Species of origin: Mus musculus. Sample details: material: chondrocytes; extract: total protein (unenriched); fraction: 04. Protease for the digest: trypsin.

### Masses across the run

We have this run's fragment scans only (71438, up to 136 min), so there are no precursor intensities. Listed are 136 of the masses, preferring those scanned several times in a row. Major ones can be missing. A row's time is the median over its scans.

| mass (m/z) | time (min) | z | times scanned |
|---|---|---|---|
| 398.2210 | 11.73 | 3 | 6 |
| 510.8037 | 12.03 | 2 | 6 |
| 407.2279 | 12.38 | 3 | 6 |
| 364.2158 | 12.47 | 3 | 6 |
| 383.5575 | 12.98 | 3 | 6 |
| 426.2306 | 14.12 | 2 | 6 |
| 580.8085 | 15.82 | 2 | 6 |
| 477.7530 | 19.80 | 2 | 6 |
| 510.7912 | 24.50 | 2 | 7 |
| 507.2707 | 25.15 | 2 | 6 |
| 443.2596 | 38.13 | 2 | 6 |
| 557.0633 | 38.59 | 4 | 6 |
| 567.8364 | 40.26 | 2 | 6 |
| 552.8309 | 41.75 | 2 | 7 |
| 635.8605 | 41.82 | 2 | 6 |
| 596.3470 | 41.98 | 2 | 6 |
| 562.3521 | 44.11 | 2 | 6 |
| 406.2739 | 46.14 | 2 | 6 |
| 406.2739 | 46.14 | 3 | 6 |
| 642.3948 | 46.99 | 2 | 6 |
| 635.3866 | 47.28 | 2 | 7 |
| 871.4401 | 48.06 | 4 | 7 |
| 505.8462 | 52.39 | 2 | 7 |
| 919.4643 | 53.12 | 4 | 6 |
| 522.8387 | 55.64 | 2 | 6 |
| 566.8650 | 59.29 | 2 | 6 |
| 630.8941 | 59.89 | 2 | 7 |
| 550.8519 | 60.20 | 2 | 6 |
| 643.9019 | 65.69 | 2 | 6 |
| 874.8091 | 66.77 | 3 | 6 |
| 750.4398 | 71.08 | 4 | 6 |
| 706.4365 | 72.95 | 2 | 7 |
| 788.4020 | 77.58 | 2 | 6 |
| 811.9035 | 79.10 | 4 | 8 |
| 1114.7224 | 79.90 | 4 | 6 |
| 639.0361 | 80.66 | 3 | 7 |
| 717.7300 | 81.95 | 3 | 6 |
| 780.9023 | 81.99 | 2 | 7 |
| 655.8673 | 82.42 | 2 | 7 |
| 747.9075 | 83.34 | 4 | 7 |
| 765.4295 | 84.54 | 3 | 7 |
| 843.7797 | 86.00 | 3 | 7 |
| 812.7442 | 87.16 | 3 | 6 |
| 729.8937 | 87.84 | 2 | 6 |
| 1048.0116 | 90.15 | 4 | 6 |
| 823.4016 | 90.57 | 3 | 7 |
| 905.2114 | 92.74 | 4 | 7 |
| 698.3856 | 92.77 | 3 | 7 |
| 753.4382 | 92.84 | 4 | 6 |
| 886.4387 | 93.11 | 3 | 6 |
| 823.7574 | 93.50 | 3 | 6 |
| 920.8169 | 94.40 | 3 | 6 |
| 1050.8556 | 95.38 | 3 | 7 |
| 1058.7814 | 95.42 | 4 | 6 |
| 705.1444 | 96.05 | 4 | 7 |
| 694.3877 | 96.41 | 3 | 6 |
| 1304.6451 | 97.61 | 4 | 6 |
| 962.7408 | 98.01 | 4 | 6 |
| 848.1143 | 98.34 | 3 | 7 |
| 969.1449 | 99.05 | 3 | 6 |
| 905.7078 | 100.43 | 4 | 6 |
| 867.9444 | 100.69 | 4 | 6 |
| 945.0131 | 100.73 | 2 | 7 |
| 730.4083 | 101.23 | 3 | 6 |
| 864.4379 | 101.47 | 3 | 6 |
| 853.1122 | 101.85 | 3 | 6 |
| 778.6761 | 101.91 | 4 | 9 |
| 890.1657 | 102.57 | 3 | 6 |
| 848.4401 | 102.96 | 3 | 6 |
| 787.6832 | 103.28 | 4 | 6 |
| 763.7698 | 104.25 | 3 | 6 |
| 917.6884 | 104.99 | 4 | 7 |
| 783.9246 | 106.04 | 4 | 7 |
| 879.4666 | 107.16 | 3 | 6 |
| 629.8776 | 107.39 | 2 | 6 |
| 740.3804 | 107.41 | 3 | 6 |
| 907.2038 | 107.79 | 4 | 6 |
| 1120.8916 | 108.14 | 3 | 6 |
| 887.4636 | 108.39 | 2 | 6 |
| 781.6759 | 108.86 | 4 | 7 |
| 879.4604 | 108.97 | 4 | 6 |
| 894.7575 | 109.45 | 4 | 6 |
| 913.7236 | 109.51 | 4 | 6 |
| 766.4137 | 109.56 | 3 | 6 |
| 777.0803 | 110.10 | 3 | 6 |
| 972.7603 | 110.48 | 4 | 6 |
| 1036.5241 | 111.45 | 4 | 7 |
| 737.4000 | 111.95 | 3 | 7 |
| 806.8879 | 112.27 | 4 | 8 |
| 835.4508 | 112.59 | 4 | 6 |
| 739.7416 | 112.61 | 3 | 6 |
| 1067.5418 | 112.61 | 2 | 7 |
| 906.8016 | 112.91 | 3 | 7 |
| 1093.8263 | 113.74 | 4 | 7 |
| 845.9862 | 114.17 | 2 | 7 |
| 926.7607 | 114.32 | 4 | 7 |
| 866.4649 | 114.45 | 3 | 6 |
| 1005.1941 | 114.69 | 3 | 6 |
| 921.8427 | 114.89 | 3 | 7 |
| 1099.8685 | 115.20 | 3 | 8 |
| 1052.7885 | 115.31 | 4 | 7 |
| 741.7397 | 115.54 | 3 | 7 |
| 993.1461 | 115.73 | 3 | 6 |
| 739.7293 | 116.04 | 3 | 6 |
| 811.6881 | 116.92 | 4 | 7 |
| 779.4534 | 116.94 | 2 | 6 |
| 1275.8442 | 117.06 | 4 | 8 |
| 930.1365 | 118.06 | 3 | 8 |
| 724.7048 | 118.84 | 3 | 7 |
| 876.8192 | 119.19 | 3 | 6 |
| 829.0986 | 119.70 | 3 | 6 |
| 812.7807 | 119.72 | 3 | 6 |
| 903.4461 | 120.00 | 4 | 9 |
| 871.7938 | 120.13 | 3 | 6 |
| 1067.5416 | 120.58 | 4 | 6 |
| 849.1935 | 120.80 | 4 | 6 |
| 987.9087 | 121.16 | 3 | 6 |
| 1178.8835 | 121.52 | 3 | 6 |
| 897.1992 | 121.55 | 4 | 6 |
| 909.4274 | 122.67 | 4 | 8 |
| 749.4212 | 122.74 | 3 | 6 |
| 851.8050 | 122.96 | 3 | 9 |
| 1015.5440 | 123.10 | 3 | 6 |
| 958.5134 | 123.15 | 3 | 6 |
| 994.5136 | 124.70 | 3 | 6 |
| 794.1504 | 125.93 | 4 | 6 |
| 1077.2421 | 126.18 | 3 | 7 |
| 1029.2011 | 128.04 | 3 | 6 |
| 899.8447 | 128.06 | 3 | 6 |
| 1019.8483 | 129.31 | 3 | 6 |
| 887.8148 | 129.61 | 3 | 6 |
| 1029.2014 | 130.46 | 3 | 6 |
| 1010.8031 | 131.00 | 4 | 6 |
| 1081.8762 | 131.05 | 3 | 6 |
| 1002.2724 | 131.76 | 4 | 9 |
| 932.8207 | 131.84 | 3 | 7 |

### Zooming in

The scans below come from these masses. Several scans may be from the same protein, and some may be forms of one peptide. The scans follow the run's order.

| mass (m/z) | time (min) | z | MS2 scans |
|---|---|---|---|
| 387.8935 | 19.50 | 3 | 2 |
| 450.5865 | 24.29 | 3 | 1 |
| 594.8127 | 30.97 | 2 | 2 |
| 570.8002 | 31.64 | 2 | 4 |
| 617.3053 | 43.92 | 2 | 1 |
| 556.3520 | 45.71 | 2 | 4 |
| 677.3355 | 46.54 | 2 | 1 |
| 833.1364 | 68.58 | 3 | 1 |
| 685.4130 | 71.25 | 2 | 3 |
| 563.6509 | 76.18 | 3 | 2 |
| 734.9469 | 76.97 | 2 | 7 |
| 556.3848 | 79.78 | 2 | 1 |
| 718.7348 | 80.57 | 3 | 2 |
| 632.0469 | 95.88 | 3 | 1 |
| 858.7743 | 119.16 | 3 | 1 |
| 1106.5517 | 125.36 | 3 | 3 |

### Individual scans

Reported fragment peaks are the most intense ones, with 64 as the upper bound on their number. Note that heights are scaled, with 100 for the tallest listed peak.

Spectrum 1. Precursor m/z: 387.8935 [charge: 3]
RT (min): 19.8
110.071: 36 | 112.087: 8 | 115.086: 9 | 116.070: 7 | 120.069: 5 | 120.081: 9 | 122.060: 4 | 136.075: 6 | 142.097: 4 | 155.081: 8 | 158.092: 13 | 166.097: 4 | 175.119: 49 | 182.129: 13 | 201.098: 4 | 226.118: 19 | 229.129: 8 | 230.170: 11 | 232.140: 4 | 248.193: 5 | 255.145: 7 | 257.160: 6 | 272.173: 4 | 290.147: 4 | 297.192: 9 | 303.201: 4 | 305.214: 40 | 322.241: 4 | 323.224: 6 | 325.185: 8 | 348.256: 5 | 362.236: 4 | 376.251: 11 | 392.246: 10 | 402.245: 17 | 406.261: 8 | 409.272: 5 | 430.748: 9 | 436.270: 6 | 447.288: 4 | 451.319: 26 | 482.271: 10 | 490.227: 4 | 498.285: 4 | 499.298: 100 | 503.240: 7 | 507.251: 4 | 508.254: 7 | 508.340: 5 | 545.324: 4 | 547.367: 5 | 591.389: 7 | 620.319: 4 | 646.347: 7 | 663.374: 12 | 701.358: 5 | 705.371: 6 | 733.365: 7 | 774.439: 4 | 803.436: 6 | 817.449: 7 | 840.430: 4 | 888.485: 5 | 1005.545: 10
Annotated peaks:
| m/z | ion |
|---|---|
| 175.119 | y1 +R |
| 402.245 | y4 +GAV |
| 499.298 | y5 +P |
| 392.246 | b1 +[+304.2071]-S |
| 663.374 | b3 +RD |
| 817.449 | b5 +PG |
| 888.485 | b6 +A |
| 158.092 | y1-NH3 |
| 257.160 | y2-NH3 |
| 482.271 | y5-NH3 |
| 646.347 | b3-NH3 |
| 226.118 | int. PGA |
| 325.185 | int. PGAV |
| 112.087 | imm R-NH3 |
| 305.214 | intact tag |
Best match: [+304.2071]-SRDPGAVR
How sure: 0.99
From: DNA replication licensing factor MCM7 (Mcm7, Q61881)

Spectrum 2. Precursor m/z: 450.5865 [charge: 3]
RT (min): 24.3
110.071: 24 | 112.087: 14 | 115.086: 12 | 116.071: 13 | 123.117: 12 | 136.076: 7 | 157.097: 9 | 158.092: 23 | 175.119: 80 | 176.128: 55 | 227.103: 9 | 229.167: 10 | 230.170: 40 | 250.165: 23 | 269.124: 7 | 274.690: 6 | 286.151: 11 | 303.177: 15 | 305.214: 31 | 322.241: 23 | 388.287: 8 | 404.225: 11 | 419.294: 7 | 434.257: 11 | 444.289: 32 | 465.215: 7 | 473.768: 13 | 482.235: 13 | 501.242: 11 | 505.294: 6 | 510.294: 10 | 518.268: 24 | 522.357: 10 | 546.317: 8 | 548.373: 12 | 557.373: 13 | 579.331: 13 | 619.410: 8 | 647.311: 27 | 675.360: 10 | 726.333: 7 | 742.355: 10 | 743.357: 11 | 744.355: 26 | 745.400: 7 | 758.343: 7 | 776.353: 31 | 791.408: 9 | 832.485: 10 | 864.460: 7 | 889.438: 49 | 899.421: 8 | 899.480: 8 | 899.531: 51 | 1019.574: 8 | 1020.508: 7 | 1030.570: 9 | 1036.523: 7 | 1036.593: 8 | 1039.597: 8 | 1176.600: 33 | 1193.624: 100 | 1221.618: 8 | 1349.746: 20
Annotated peaks:
| m/z | ion |
|---|---|
| 175.119 | y1 +R |
| 303.177 | y2 +Q |
| 404.225 | y3 +T |
| 518.268 | y4 +N |
| 647.311 | y5 +E |
| 776.353 | y6 +E |
| 889.438 | y7 +L |
| 832.485 | b4 |
| 473.768 | b5^2 +N |
| 158.092 | y1-NH3 |
| 286.151 | y2-NH3 |
| 501.242 | y4-NH3 |
| 758.343 | y6-H2O |
| 557.373 | b2-NH3 |
| 1349.746 | precursor |
| 112.087 | imm R-NH3 |
| 305.214 | intact tag |
Best match: [+304.2071]-RLEENTQR
How sure: 0.99
From: Ribosomal protein S6 kinase alpha-4 (Rps6ka4, Q9Z2B9)

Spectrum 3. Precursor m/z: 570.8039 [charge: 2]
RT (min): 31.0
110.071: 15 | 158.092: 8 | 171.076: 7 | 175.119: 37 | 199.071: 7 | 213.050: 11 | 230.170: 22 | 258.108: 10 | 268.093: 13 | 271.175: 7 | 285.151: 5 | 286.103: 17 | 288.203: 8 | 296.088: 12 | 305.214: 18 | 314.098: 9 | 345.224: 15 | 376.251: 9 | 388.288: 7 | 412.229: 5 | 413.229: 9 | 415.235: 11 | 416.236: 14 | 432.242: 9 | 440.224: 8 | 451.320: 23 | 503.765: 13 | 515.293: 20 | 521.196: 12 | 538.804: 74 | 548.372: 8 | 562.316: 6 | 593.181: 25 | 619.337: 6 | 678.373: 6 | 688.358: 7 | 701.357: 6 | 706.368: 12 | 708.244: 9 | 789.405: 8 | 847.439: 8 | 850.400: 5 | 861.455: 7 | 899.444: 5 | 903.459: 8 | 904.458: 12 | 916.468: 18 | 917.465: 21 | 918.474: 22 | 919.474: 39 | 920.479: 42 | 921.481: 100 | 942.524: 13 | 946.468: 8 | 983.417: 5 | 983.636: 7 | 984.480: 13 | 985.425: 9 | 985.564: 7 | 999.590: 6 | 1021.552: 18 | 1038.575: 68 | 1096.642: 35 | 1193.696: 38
Annotated peaks:
| m/z | ion |
|---|---|
| 175.119 | y1 +R |
| 288.203 | y2 +L |
| 376.251 | b1 +[+304.2071]-A |
| 562.316 | b3 +GE |
| 619.337 | b4 +G |
| 706.368 | b5 +S |
| 158.092 | y1-NH3 |
| 271.175 | y2-NH3 |
| 515.293 | y5-CH4SO |
| 701.357 | y7-CH4SO |
| 688.358 | b5-H2O |
| 789.405 | b6-CH4SO |
| 678.373 | a5 |
| 538.804 | precursor-CH4SO^2 |
| 305.214 | intact tag |
Best match: [+304.2071]-AGEGSM[+15.9949]LR
How sure: 0.90
From: Inositol 1,4,5-trisphosphate-gated calcium channel ITPR2 (Itpr2, Q9Z329)

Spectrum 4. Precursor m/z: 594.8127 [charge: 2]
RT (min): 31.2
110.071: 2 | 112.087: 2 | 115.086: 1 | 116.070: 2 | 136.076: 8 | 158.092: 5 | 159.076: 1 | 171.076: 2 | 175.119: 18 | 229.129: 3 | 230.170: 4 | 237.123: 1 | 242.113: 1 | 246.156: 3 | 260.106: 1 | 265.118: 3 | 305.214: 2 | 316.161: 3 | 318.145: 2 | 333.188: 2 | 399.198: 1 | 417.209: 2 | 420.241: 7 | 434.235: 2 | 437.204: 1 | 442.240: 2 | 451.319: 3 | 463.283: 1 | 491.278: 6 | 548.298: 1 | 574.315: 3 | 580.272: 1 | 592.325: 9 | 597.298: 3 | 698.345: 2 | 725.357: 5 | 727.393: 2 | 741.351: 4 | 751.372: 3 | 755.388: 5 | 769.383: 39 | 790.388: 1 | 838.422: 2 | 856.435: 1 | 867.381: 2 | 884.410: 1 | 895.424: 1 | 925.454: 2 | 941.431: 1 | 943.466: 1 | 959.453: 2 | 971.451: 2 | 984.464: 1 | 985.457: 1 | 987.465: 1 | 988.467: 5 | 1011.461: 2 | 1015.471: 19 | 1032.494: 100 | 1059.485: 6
Annotated peaks:
| m/z | ion |
|---|---|
| 175.119 | y1 +R |
| 246.156 | y2 +A |
| 333.188 | y3 +S |
| 434.235 | y4 +T |
| 597.298 | y5 +Y |
| 698.345 | y6 +T |
| 769.383 | y7 +A |
| 420.241 | b1 +[+304.2071]-D |
| 491.278 | b2 +A |
| 592.325 | b3 +T |
| 755.388 | b4 +Y |
| 856.435 | b5 +T |
| 943.466 | b6 +S |
| 158.092 | y1-NH3 |
| 229.129 | y2-NH3 |
| 316.161 | y3-NH3 |
| 417.209 | y4-NH3 |
| 580.272 | y5-NH3 |
| 751.372 | y7-H2O |
| 574.315 | b3-H2O |
| 838.422 | b5-H2O |
| 925.454 | b6-H2O |
| 463.283 | a2 |
| 727.393 | a4 |
| 159.076 | int. SA |
| 237.123 | int. TY-CO |
| 265.118 | int. TY |
| 437.204 | int. ATYT |
| 112.087 | imm R-NH3 |
| 136.076 | imm Y |
| 305.214 | intact tag |
Best match: [+304.2071]-DATYTSAR
How sure: 0.99
From: DNA replication licensing factor MCM7 (Mcm7, Q61881)

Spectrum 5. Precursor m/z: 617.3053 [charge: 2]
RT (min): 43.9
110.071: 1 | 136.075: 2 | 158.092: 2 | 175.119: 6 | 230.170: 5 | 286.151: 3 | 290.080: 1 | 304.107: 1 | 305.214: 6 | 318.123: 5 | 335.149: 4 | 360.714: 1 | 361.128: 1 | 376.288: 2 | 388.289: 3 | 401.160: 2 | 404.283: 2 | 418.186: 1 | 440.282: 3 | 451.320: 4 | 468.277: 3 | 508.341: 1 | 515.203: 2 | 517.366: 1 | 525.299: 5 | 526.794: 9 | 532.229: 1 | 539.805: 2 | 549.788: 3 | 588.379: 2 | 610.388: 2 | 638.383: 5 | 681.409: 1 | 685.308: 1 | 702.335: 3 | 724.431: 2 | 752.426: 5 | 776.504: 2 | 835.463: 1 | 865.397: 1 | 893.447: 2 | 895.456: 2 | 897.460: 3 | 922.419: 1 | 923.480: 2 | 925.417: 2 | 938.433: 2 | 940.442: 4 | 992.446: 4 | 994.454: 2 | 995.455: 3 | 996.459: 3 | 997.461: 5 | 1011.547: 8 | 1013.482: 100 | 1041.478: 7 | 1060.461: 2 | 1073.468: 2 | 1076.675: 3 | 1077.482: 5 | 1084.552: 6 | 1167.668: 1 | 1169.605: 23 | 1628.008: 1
Annotated peaks:
| m/z | ion |
|---|---|
| 175.119 | y1 +R |
| 335.149 | y2 +C[+57.0215] |
| 468.277 | b1 +[+304.2071]-Y |
| 525.299 | b2 +G |
| 638.383 | b3 +L |
| 752.426 | b4 +N |
| 158.092 | y1-NH3 |
| 318.123 | y2-NH3 |
| 418.186 | y3-CH4SO |
| 532.229 | y4-CH4SO |
| 702.335 | y6-CH4SO |
| 835.463 | b5-CH4SO |
| 1041.478 | b6-H2O |
| 440.282 | a1 |
| 610.388 | a3 |
| 724.431 | a4 |
| 136.075 | imm Y |
| 305.214 | intact tag |
Best match: [+304.2071]-YGLNM[+15.9949]C[+57.0215]R
How sure: 0.99
From: Small ribosomal subunit protein uS14 (Rps29, P62274)

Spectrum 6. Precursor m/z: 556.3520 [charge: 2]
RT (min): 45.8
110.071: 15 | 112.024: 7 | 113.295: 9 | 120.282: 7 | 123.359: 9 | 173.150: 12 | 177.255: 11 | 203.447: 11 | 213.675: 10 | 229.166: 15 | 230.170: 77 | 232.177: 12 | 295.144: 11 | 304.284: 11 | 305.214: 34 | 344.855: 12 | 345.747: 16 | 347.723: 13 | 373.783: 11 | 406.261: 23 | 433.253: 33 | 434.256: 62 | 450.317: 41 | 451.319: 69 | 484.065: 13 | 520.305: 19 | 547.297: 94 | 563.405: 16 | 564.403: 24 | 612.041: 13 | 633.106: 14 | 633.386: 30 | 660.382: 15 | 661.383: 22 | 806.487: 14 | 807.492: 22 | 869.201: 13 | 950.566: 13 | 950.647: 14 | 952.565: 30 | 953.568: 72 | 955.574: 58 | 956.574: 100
Annotated peaks: no assignments
Best match: unknown

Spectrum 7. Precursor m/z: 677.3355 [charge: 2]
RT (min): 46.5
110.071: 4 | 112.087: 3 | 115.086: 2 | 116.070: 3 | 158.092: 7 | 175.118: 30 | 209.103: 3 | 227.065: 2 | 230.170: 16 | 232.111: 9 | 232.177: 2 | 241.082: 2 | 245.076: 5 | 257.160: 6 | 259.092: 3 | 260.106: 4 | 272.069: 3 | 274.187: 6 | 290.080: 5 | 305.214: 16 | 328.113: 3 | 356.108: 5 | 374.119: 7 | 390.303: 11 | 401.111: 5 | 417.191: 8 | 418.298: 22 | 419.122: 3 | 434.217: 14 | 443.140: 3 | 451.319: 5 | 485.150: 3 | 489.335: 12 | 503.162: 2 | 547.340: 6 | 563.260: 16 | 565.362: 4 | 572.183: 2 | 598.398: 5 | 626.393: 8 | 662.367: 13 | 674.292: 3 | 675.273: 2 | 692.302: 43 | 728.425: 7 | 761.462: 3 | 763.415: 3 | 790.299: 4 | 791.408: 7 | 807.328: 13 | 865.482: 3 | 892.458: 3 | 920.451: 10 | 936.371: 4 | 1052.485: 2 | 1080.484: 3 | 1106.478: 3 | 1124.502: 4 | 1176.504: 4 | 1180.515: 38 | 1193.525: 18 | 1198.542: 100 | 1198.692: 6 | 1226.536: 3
Annotated peaks:
| m/z | ion |
|---|---|
| 175.118 | y1 +R |
| 274.187 | y2 +V |
| 434.217 | y3 +C[+57.0215] |
| 563.260 | y4 +E |
| 692.302 | y5 +E |
| 807.328 | y6 +D |
| 936.371 | y7 +E |
| 418.298 | b1 +[+304.2071]-I |
| 547.340 | b2 +E |
| 662.367 | b3 +D |
| 791.408 | b4 +E |
| 920.451 | b5 +E |
| 1080.484 | b6 +C[+57.0215] |
| 158.092 | y1-NH3 |
| 257.160 | y2-NH3 |
| 417.191 | y3-NH3 |
| 674.292 | y5-H2O |
| 675.273 | y5-NH3 |
| 790.299 | y6-NH3 |
| 390.303 | a1 |
| 763.415 | a4 |
| 892.458 | a5 |
| 1052.485 | a6 |
| 356.108 | int. EDE-H2O |
| 374.119 | int. EDE |
| 401.111 | int. EEC[+57.0215]-H2O |
| 419.122 | int. EEC[+57.0215] |
| 503.162 | int. EDEE |
| 112.087 | imm R-NH3 |
| 305.214 | intact tag |
Best match: [+304.2071]-IEDEEC[+57.0215]VR
How sure: 0.99
From: Parafibromin (Cdc73, Q8JZM7)

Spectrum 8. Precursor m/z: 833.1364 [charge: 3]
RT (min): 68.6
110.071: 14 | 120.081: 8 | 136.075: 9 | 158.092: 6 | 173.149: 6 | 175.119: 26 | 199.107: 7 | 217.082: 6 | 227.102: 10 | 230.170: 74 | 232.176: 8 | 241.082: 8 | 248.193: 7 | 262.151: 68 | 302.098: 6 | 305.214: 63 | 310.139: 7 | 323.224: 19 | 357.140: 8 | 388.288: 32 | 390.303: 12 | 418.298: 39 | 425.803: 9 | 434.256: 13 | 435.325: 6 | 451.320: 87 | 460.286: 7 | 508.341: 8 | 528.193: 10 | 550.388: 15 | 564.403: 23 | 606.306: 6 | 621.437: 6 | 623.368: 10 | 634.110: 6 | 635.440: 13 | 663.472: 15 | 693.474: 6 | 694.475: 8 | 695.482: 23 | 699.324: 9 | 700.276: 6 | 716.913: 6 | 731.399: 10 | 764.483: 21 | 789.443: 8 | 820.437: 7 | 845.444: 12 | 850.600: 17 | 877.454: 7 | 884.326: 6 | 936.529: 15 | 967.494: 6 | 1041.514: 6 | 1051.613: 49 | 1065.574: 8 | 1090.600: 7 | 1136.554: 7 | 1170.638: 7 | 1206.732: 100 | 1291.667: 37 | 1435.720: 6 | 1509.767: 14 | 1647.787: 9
Annotated peaks:
| m/z | ion |
|---|---|
| 451.320 | y1 +K[+304.2071] |
| 564.403 | y2 +L |
| 635.440 | y3 +A |
| 764.483 | y4 +E |
| 936.529 | y6 +GD |
| 1065.574 | y7 +E |
| 1291.667 | y9 +PE |
| 1647.787 | y13 |
| 418.298 | b1 +[+304.2071]-L |
| 850.600 | b2 +K[+304.2071] |
| 425.803 | b2^2 |
| 1206.732 | b6 |
| 716.913 | b8^2 +PE |
| 967.494 | b13^2 |
| 390.303 | a1 |
| 302.098 | int. EGD |
| 357.140 | int. PGSD |
| 528.193 | int. PEEGD |
| 305.214 | intact tag |
Best match: [+304.2071]-LK[+304.2071]PGSDPEEGDEALK[+304.2071]
How sure: 0.99
From: Inositol 1,4,5-trisphosphate-gated calcium channel ITPR2 (Itpr2, Q9Z329)

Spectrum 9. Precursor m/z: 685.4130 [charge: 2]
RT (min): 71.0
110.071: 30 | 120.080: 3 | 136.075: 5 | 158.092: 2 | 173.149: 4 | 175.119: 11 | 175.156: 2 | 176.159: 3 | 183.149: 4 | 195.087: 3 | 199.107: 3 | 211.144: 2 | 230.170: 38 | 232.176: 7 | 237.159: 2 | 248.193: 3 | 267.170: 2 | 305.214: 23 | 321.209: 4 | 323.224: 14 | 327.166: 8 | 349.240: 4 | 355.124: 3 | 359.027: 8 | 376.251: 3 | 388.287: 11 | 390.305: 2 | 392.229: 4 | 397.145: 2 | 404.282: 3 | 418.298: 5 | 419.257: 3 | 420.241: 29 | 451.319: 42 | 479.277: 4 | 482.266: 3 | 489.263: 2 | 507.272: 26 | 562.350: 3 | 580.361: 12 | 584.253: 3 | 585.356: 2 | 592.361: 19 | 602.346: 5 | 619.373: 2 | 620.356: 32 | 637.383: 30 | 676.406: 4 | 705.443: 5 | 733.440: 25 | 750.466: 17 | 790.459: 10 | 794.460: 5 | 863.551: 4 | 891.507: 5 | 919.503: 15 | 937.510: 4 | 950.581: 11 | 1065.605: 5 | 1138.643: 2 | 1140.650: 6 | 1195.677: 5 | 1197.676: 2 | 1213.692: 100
Annotated peaks:
| m/z | ion |
|---|---|
| 451.319 | y1 +K[+304.2071] |
| 580.361 | y2 +E |
| 637.383 | y3 +G |
| 750.466 | y4 +L |
| 863.551 | y5 +L |
| 950.581 | y6 +S |
| 420.241 | b1 +[+304.2071]-D |
| 507.272 | b2 +S |
| 620.356 | b3 +L |
| 733.440 | b4 +L |
| 790.459 | b5 +G |
| 919.503 | b6 +E |
| 562.350 | y2-H2O |
| 619.373 | y3-H2O |
| 489.263 | b2-H2O |
| 602.346 | b3-H2O |
| 479.277 | a2 |
| 592.361 | a3 |
| 705.443 | a4 |
| 891.507 | a6 |
| 676.406 | precursor-H2O^2 |
| 305.214 | intact tag |
Best match: [+304.2071]-DSLLGEK[+304.2071]
How sure: 0.99
From: DNA replication licensing factor MCM7 (Mcm7, Q61881)

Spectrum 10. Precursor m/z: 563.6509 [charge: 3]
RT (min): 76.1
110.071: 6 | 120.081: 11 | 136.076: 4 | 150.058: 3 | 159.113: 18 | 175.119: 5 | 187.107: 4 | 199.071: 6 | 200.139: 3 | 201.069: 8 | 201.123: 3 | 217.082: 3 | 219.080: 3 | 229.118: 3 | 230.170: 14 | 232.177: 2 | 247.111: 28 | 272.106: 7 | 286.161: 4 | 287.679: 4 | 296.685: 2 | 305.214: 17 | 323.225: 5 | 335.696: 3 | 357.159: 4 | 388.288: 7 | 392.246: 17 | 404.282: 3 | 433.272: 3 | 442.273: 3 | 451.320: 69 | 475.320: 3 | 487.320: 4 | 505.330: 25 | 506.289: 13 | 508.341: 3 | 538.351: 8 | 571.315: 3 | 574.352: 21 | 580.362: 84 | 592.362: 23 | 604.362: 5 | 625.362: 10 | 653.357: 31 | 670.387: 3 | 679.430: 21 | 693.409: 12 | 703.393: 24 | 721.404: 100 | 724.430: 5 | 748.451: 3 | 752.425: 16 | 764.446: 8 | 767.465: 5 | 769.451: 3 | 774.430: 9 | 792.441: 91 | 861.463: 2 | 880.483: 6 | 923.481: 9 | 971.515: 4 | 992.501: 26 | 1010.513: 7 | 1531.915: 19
Annotated peaks:
| m/z | ion |
|---|---|
| 451.320 | y1 +K[+304.2071] |
| 580.362 | y2 +E |
| 679.430 | y3 +V |
| 392.246 | b1 +[+304.2071]-S |
| 505.330 | b2 +L |
| 592.362 | b3 +S |
| 721.404 | b4 +E |
| 792.441 | b5 +A |
| 923.481 | b6 +M |
| 1010.513 | b7 +S |
| 748.451 | y4-H2O |
| 880.483 | y5-NH3 |
| 487.320 | b2-H2O |
| 574.352 | b3-H2O |
| 703.393 | b4-H2O |
| 774.430 | b5-H2O |
| 992.501 | b7-H2O |
| 693.409 | a4 |
| 764.446 | a5 |
| 159.113 | int. SV-CO |
| 187.107 | int. SV |
| 199.071 | int. SE-H2O |
| 201.069 | int. MS-H2O |
| 201.123 | int. LS |
| 217.082 | int. SE |
| 219.080 | int. MS |
| 229.118 | int. VE |
| 305.214 | intact tag |
Best match: [+304.2071]-SLSEAMSVEK[+304.2071]
How sure: 0.99
From: Parafibromin (Cdc73, Q8JZM7)

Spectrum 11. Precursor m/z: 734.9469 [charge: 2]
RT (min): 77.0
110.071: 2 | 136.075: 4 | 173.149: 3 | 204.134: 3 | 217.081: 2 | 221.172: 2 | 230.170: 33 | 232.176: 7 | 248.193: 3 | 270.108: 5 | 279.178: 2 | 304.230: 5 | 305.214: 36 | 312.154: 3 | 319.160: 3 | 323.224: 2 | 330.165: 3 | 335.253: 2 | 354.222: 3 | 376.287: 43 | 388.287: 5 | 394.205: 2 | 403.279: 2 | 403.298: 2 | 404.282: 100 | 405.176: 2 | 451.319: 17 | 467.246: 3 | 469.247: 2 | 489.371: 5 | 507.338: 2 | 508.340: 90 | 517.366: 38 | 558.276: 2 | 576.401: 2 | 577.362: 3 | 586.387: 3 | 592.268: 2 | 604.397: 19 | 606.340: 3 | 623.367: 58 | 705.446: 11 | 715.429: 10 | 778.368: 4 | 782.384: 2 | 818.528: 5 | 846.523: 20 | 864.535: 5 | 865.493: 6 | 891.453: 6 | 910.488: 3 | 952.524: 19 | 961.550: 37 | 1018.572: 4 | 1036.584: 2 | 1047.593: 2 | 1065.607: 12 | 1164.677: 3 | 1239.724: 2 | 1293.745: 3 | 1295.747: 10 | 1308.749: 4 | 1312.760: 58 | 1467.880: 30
Annotated peaks:
| m/z | ion |
|---|---|
| 451.319 | y1 +K[+304.2071] |
| 508.340 | y2 +G |
| 623.367 | y3 +N[+0.9840] |
| 865.493 | y5 +EL |
| 952.524 | y6 +S |
| 1065.607 | y7 +I |
| 404.282 | b1 +[+304.2071]-V |
| 517.366 | b2 +I |
| 604.397 | b3 +S |
| 846.523 | b5 +EL |
| 961.550 | b6 +N[+0.9840] |
| 1018.572 | b7 +G |
| 606.340 | y3-NH3 |
| 1047.593 | y7-H2O |
| 586.387 | b3-H2O |
| 715.429 | b4-H2O |
| 376.287 | a1 |
| 489.371 | a2 |
| 576.401 | a3 |
| 818.528 | a5 |
| 217.081 | int. SE |
| 312.154 | int. ISE-H2O |
| 330.165 | int. ISE |
| 305.214 | intact tag |
Best match: [+304.2071]-VISELN[+0.9840]GK[+304.2071]
How sure: 0.99
From: Large ribosomal subunit protein P2 (Rplp2, P99027)

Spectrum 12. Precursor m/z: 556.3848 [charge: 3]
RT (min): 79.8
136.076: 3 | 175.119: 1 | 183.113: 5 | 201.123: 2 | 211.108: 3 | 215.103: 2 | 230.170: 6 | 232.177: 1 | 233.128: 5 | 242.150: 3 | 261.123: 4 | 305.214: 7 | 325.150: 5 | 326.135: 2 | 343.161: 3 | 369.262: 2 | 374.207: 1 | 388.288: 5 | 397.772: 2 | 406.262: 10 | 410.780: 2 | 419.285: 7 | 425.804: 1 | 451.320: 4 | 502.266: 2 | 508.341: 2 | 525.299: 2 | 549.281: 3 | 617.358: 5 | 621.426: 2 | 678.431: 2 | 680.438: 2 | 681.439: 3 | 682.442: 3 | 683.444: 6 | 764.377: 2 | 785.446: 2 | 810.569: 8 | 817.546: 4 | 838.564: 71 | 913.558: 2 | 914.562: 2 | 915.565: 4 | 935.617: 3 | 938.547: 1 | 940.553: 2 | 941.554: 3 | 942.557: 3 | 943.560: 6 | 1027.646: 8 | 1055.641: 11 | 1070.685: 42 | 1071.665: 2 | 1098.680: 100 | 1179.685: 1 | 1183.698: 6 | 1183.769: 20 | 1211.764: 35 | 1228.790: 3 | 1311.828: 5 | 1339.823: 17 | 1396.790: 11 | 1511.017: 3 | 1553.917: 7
Annotated peaks:
| m/z | ion |
|---|---|
| 451.320 | y1 +K[+304.2071] |
| 508.341 | y2 +G |
| 621.426 | y3 +L |
| 817.546 | y5 +PV |
| 369.262 | b1^2 +[+304.2071]-K[+304.2071] |
| 425.804 | b2^2 +I |
| 305.214 | intact tag |
Best match: [+304.2071]-K[+304.2071]IPVLGK[+304.2071]
How sure: 0.75
Runners-up: [+304.2071]-K[+304.2071]LLVPGK[+304.2071] 0.15
More than one peptide fits the precursor and some of the fragments.
From: WD repeat-containing protein 19 (Wdr19, Q3UGF1), if the peptide is right

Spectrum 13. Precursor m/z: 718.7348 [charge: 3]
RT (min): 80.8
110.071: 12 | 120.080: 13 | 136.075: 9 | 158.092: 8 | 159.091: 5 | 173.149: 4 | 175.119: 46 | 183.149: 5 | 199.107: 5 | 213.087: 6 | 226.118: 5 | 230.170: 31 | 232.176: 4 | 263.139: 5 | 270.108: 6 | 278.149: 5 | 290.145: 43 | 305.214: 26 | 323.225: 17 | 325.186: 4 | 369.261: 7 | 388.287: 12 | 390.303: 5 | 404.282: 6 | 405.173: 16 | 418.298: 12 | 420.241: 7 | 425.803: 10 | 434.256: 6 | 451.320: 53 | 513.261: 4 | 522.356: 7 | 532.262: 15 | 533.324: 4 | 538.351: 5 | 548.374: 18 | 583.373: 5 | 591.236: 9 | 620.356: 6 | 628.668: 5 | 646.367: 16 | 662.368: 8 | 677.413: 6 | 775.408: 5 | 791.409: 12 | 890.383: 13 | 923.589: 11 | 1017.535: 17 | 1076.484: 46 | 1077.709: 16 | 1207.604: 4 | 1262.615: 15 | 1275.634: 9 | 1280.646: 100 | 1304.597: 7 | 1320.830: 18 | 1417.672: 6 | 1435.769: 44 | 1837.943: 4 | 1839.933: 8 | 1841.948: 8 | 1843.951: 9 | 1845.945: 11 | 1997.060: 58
Annotated peaks:
| m/z | ion |
|---|---|
| 175.119 | y1 +R |
| 290.145 | y2 +D |
| 405.173 | y3 +D |
| 591.236 | y5 +AD |
| 890.383 | y8 +GIE |
| 1076.484 | y10 +SV |
| 1304.597 | y12 +LD |
| 1417.672 | y13 +I |
| 369.261 | b1^2 +[+304.2071]-K[+304.2071] |
| 425.803 | b2^2 +I |
| 583.373 | b5^2 +LDS |
| 158.092 | y1-NH3 |
| 305.214 | intact tag |
Best match: [+304.2071]-K[+304.2071]ILDSVGIEADDDR
How sure: 0.99
From: Large ribosomal subunit protein P2 (Rplp2, P99027)

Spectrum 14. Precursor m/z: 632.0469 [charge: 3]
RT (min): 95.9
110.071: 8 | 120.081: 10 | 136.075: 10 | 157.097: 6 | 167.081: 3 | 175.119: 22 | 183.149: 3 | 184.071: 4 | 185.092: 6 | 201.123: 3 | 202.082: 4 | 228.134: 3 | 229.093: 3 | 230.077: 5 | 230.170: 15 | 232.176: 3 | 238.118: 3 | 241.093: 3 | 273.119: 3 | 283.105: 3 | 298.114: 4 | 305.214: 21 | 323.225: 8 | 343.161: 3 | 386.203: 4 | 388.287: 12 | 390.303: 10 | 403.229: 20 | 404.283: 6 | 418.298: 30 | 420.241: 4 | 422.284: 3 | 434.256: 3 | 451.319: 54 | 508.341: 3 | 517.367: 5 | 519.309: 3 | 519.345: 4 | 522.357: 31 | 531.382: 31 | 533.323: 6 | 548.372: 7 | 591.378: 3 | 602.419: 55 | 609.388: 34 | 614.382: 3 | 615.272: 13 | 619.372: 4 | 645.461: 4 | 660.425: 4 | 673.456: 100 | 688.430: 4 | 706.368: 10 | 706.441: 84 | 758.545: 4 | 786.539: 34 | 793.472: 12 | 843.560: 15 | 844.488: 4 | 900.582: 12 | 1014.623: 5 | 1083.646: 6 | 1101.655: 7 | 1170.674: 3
Annotated peaks:
| m/z | ion |
|---|---|
| 451.319 | y1 +K[+304.2071] |
| 522.357 | y2 +A |
| 609.388 | y3 +S |
| 706.441 | y4 +P |
| 793.472 | y5 +S |
| 418.298 | b1 +[+304.2071]-L |
| 531.382 | b2 +L |
| 602.419 | b3 +A |
| 673.456 | b4 +A |
| 786.539 | b5 +L |
| 843.560 | b6 +G |
| 900.582 | b7 +G |
| 1014.623 | b8 +N |
| 1101.655 | b9 +S |
| 591.378 | y3-H2O |
| 688.430 | y4-H2O |
| 1083.646 | b9-H2O |
| 1170.674 | b10-H2O |
| 390.303 | a1 |
| 645.461 | a4 |
| 758.545 | a5 |
| 157.097 | int. SP-CO |
| 167.081 | int. SP-H2O |
| 184.071 | int. NS-H2O |
| 185.092 | int. SP |
| 202.082 | int. NS |
| 228.134 | int. LGG |
| 229.093 | int. GGN |
| 343.161 | int. SPSA |
| 305.214 | intact tag |
Best match: [+304.2071]-LLAALGGNSSPSAK[+304.2071]
How sure: 0.99
From: Large ribosomal subunit protein P2 (Rplp2, P99027)

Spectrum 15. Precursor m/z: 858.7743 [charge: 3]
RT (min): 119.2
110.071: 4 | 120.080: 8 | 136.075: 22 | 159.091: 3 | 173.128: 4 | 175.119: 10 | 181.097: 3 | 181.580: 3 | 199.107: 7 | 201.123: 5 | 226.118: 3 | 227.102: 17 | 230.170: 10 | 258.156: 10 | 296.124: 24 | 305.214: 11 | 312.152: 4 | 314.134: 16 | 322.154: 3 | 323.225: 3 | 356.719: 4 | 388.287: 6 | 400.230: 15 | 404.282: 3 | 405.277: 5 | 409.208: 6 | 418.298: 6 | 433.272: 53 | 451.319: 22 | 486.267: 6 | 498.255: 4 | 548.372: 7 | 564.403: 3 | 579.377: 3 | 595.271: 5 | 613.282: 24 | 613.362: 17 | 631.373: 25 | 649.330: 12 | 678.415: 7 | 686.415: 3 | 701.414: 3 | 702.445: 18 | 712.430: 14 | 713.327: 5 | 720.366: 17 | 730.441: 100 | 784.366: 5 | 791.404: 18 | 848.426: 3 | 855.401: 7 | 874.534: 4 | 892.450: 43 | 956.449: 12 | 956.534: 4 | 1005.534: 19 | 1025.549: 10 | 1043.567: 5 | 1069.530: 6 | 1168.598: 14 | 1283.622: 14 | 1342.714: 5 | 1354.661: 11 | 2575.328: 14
Annotated peaks:
| m/z | ion |
|---|---|
| 175.119 | y1 +R |
| 322.154 | y2 +M[+15.9949] |
| 713.327 | y5 +YVE |
| 784.366 | y6 +A |
| 855.401 | y7 +A |
| 956.449 | y8 +T |
| 1069.530 | y9 +I |
| 433.272 | b1 +[+304.2071]-Q |
| 631.373 | b3 +PT |
| 730.441 | b4 +V |
| 956.534 | b6 +PE |
| 1043.567 | b7 +S |
| 1342.714 | b10 +LAD |
| 258.156 | y2-CH4SO |
| 486.267 | y4-CH4SO |
| 649.330 | y5-CH4SO |
| 720.366 | y6-CH4SO |
| 791.404 | y7-CH4SO |
| 892.450 | y8-CH4SO |
| 1005.534 | y9-CH4SO |
| 1168.598 | y10-CH4SO |
| 1283.622 | y11-CH4SO |
| 1354.661 | y12-CH4SO |
| 613.362 | b3-H2O |
| 712.430 | b4-H2O |
| 1025.549 | b7-H2O |
| 405.277 | a1 |
| 702.445 | a4 |
| 173.128 | int. TV-CO |
| 181.097 | int. PT-H2O |
| 199.107 | int. PT |
| 201.123 | int. TV |
| 227.102 | int. PE |
| 296.124 | int. PES-H2O |
| 314.134 | int. PES |
| 498.255 | int. PESLA |
| 613.282 | int. PESLAD |
| 136.075 | imm Y |
| 305.214 | intact tag |
Best match: [+304.2071]-QPTVPESLADYITAAYVEM[+15.9949]R
How sure: 0.99
From: DNA replication licensing factor MCM7 (Mcm7, Q61881)

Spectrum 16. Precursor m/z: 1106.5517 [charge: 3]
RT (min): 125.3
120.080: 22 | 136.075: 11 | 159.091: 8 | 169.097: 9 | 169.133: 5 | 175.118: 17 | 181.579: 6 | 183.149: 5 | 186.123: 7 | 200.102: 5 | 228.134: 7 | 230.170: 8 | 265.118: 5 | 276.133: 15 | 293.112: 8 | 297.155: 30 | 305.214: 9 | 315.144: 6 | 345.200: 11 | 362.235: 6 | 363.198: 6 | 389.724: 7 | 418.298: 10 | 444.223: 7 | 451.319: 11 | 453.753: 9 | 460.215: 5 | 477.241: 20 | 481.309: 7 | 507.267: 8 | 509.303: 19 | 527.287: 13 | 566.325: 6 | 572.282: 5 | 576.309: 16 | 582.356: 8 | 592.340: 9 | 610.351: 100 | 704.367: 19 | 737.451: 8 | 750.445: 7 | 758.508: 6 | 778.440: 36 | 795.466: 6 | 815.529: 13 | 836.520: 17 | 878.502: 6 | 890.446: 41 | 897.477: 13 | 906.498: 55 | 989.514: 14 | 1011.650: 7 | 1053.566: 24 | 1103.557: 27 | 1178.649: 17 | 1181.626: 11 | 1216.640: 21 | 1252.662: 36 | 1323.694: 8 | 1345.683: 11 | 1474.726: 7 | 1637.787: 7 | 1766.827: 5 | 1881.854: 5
Annotated peaks:
| m/z | ion |
|---|---|
| 175.118 | y1 +R |
| 363.198 | y3 +TS |
| 477.241 | y4 +N |
| 576.309 | y5 +V |
| 704.367 | y6 +Q |
| 890.446 | y7 +W |
| 989.514 | y8 +V |
| 1103.557 | y9 +N |
| 1216.640 | y10 +L |
| 1345.683 | y11 +E |
| 1474.726 | y12 +E |
| 1637.787 | y13 +Y |
| 1766.827 | y14 +E |
| 1881.854 | y15 +D |
| 362.235 | b1 +[+304.2071]-G |
| 509.303 | b2 +F |
| 610.351 | b3 +T |
| 778.440 | b5 +PA |
| 906.498 | b6 +Q |
| 1053.566 | b7 +F |
| 1181.626 | b8 +Q |
| 1252.662 | b9 +A |
| 1323.694 | b10 +A |
| 460.215 | y4-NH3 |
| 592.340 | b3-H2O |
| 481.309 | a2 |
| 582.356 | a3 |
| 750.445 | a5 |
| 878.502 | a6 |
| 169.097 | int. PA |
| 200.102 | int. AQ |
| 228.134 | int. LN |
| 265.118 | int. EY-CO |
| 276.133 | int. QF |
| 293.112 | int. EY |
| 297.155 | int. PAQ |
| 315.144 | int. WQ |
| 444.223 | int. PAQF |
| 572.282 | int. PAQFQ |
| 120.080 | imm F |
| 136.075 | imm Y |
| 159.091 | imm W |
| 305.214 | intact tag |
Best match: [+304.2071]-GFTPAQFQAALDEYEELNVWQVNTSR
How sure: 0.99
From: DNA replication licensing factor MCM7 (Mcm7, Q61881)

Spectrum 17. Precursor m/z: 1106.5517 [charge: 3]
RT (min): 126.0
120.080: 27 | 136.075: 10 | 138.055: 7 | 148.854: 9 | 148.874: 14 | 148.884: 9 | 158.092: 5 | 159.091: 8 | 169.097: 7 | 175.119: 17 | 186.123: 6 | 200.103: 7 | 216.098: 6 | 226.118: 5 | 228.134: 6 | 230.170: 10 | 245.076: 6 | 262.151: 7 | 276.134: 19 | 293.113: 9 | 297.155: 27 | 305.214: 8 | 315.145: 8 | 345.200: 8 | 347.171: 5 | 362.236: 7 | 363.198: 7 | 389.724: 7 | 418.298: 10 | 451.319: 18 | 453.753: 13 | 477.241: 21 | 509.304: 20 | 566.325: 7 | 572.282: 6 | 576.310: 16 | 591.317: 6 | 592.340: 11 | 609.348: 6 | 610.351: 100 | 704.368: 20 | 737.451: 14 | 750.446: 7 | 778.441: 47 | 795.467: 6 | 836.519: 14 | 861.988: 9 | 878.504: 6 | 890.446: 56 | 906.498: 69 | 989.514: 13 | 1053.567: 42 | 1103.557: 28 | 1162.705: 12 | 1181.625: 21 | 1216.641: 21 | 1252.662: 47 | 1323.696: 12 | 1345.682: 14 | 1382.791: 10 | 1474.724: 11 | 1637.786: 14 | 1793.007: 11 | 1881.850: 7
Same precursor as scan 16. The peaks in common include that scan's y7, y8, y9, y10, y11, y12, y13 and y15.
Annotated peaks:
| m/z | ion |
|---|---|
| 175.119 | y1 +R |
| 262.151 | y2 +S |
| 363.198 | y3 +T |
| 477.241 | y4 +N |
| 576.310 | y5 +V |
| 704.368 | y6 +Q |
| 890.446 | y7 +W |
| 989.514 | y8 +V |
| 1103.557 | y9 +N |
| 1216.641 | y10 +L |
| 1345.682 | y11 +E |
| 1474.724 | y12 +E |
| 1637.786 | y13 +Y |
| 1881.850 | y15 +DE |
| 362.236 | b1 +[+304.2071]-G |
| 509.304 | b2 +F |
| 610.351 | b3 +T |
| 778.441 | b5 +PA |
| 906.498 | b6 +Q |
| 1053.567 | b7 +F |
| 1181.625 | b8 +Q |
| 1252.662 | b9 +A |
| 1323.696 | b10 +A |
| 158.092 | y1-NH3 |
| 592.340 | b3-H2O |
| 750.446 | a5 |
| 878.504 | a6 |
| 169.097 | int. PA |
| 200.103 | int. AQ |
| 216.098 | int. NT |
| 228.134 | int. LN |
| 245.076 | int. DE |
| 276.134 | int. QF |
| 293.113 | int. EY |
| 297.155 | int. PAQ |
| 315.145 | int. WQ |
| 347.171 | int. AQF |
| 572.282 | int. PAQFQ |
| 120.080 | imm F |
| 136.075 | imm Y |
| 159.091 | imm W |
| 305.214 | intact tag |
Best match: [+304.2071]-GFTPAQFQAALDEYEELNVWQVNTSR
How sure: 0.99
From: DNA replication licensing factor MCM7 (Mcm7, Q61881)

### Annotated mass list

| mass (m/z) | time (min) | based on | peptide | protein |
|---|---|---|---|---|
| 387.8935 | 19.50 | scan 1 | [+304.2071]-SRDPGAVR | Mcm7 |
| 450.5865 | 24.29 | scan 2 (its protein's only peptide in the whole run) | [+304.2071]-RLEENTQR | Rps6ka4 (rests on one peptide) |
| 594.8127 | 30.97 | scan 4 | [+304.2071]-DATYTSAR | Mcm7 |
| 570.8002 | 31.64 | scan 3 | [+304.2071]-AGEGSM[+15.9949]LR | Itpr2 |
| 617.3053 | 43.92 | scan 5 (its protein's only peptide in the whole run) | [+304.2071]-YGLNM[+15.9949]C[+57.0215]R | Rps29 (rests on one peptide) |
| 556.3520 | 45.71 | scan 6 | unknown | - |
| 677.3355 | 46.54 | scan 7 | [+304.2071]-IEDEEC[+57.0215]VR | Cdc73 |
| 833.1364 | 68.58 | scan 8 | [+304.2071]-LK[+304.2071]PGSDPEEGDEALK[+304.2071] | Itpr2 |
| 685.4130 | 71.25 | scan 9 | [+304.2071]-DSLLGEK[+304.2071] | Mcm7 |
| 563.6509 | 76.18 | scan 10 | [+304.2071]-SLSEAMSVEK[+304.2071] | Cdc73 |
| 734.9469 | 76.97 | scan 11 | [+304.2071]-VISELN[+0.9840]GK[+304.2071] | Rplp2 |
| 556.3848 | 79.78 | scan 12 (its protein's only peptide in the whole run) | [+304.2071]-K[+304.2071]IPVLGK[+304.2071] (uncertain) | Wdr19, if the peptide is right (rests on one peptide) |
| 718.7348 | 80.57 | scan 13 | [+304.2071]-K[+304.2071]ILDSVGIEADDDR | Rplp2 |
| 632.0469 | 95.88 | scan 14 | [+304.2071]-LLAALGGNSSPSAK[+304.2071] | Rplp2 |
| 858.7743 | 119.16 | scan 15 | [+304.2071]-QPTVPESLADYITAAYVEM[+15.9949]R | Mcm7 |
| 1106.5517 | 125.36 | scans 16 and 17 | [+304.2071]-GFTPAQFQAALDEYEELNVWQVNTSR | Mcm7 |

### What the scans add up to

- Scans 1, 4, 9, 15, 16 and 17: 5 peptides of DNA replication licensing factor MCM7 (Mcm7, Q61881). These scans cover residues 113-120, 570-589, 597-604, 642-648 and 688-713 of its 719 residues.
- Scans 3 and 8: 2 peptides of Inositol 1,4,5-trisphosphate-gated calcium channel ITPR2 (Itpr2, Q9Z329). These scans cover residues 530-537 and 2126-2140 of its 2701 residues.
- Scans 7 and 10: 2 peptides of Parafibromin (Cdc73, Q8JZM7). These scans cover residues 140-147 and 172-181 of its 531 residues.
- Scans 11, 13 and 14: 3 peptides of Large ribosomal subunit protein P2 (Rplp2, P99027). These scans cover residues 8-21, 25-38 and 42-49 of its 115 residues.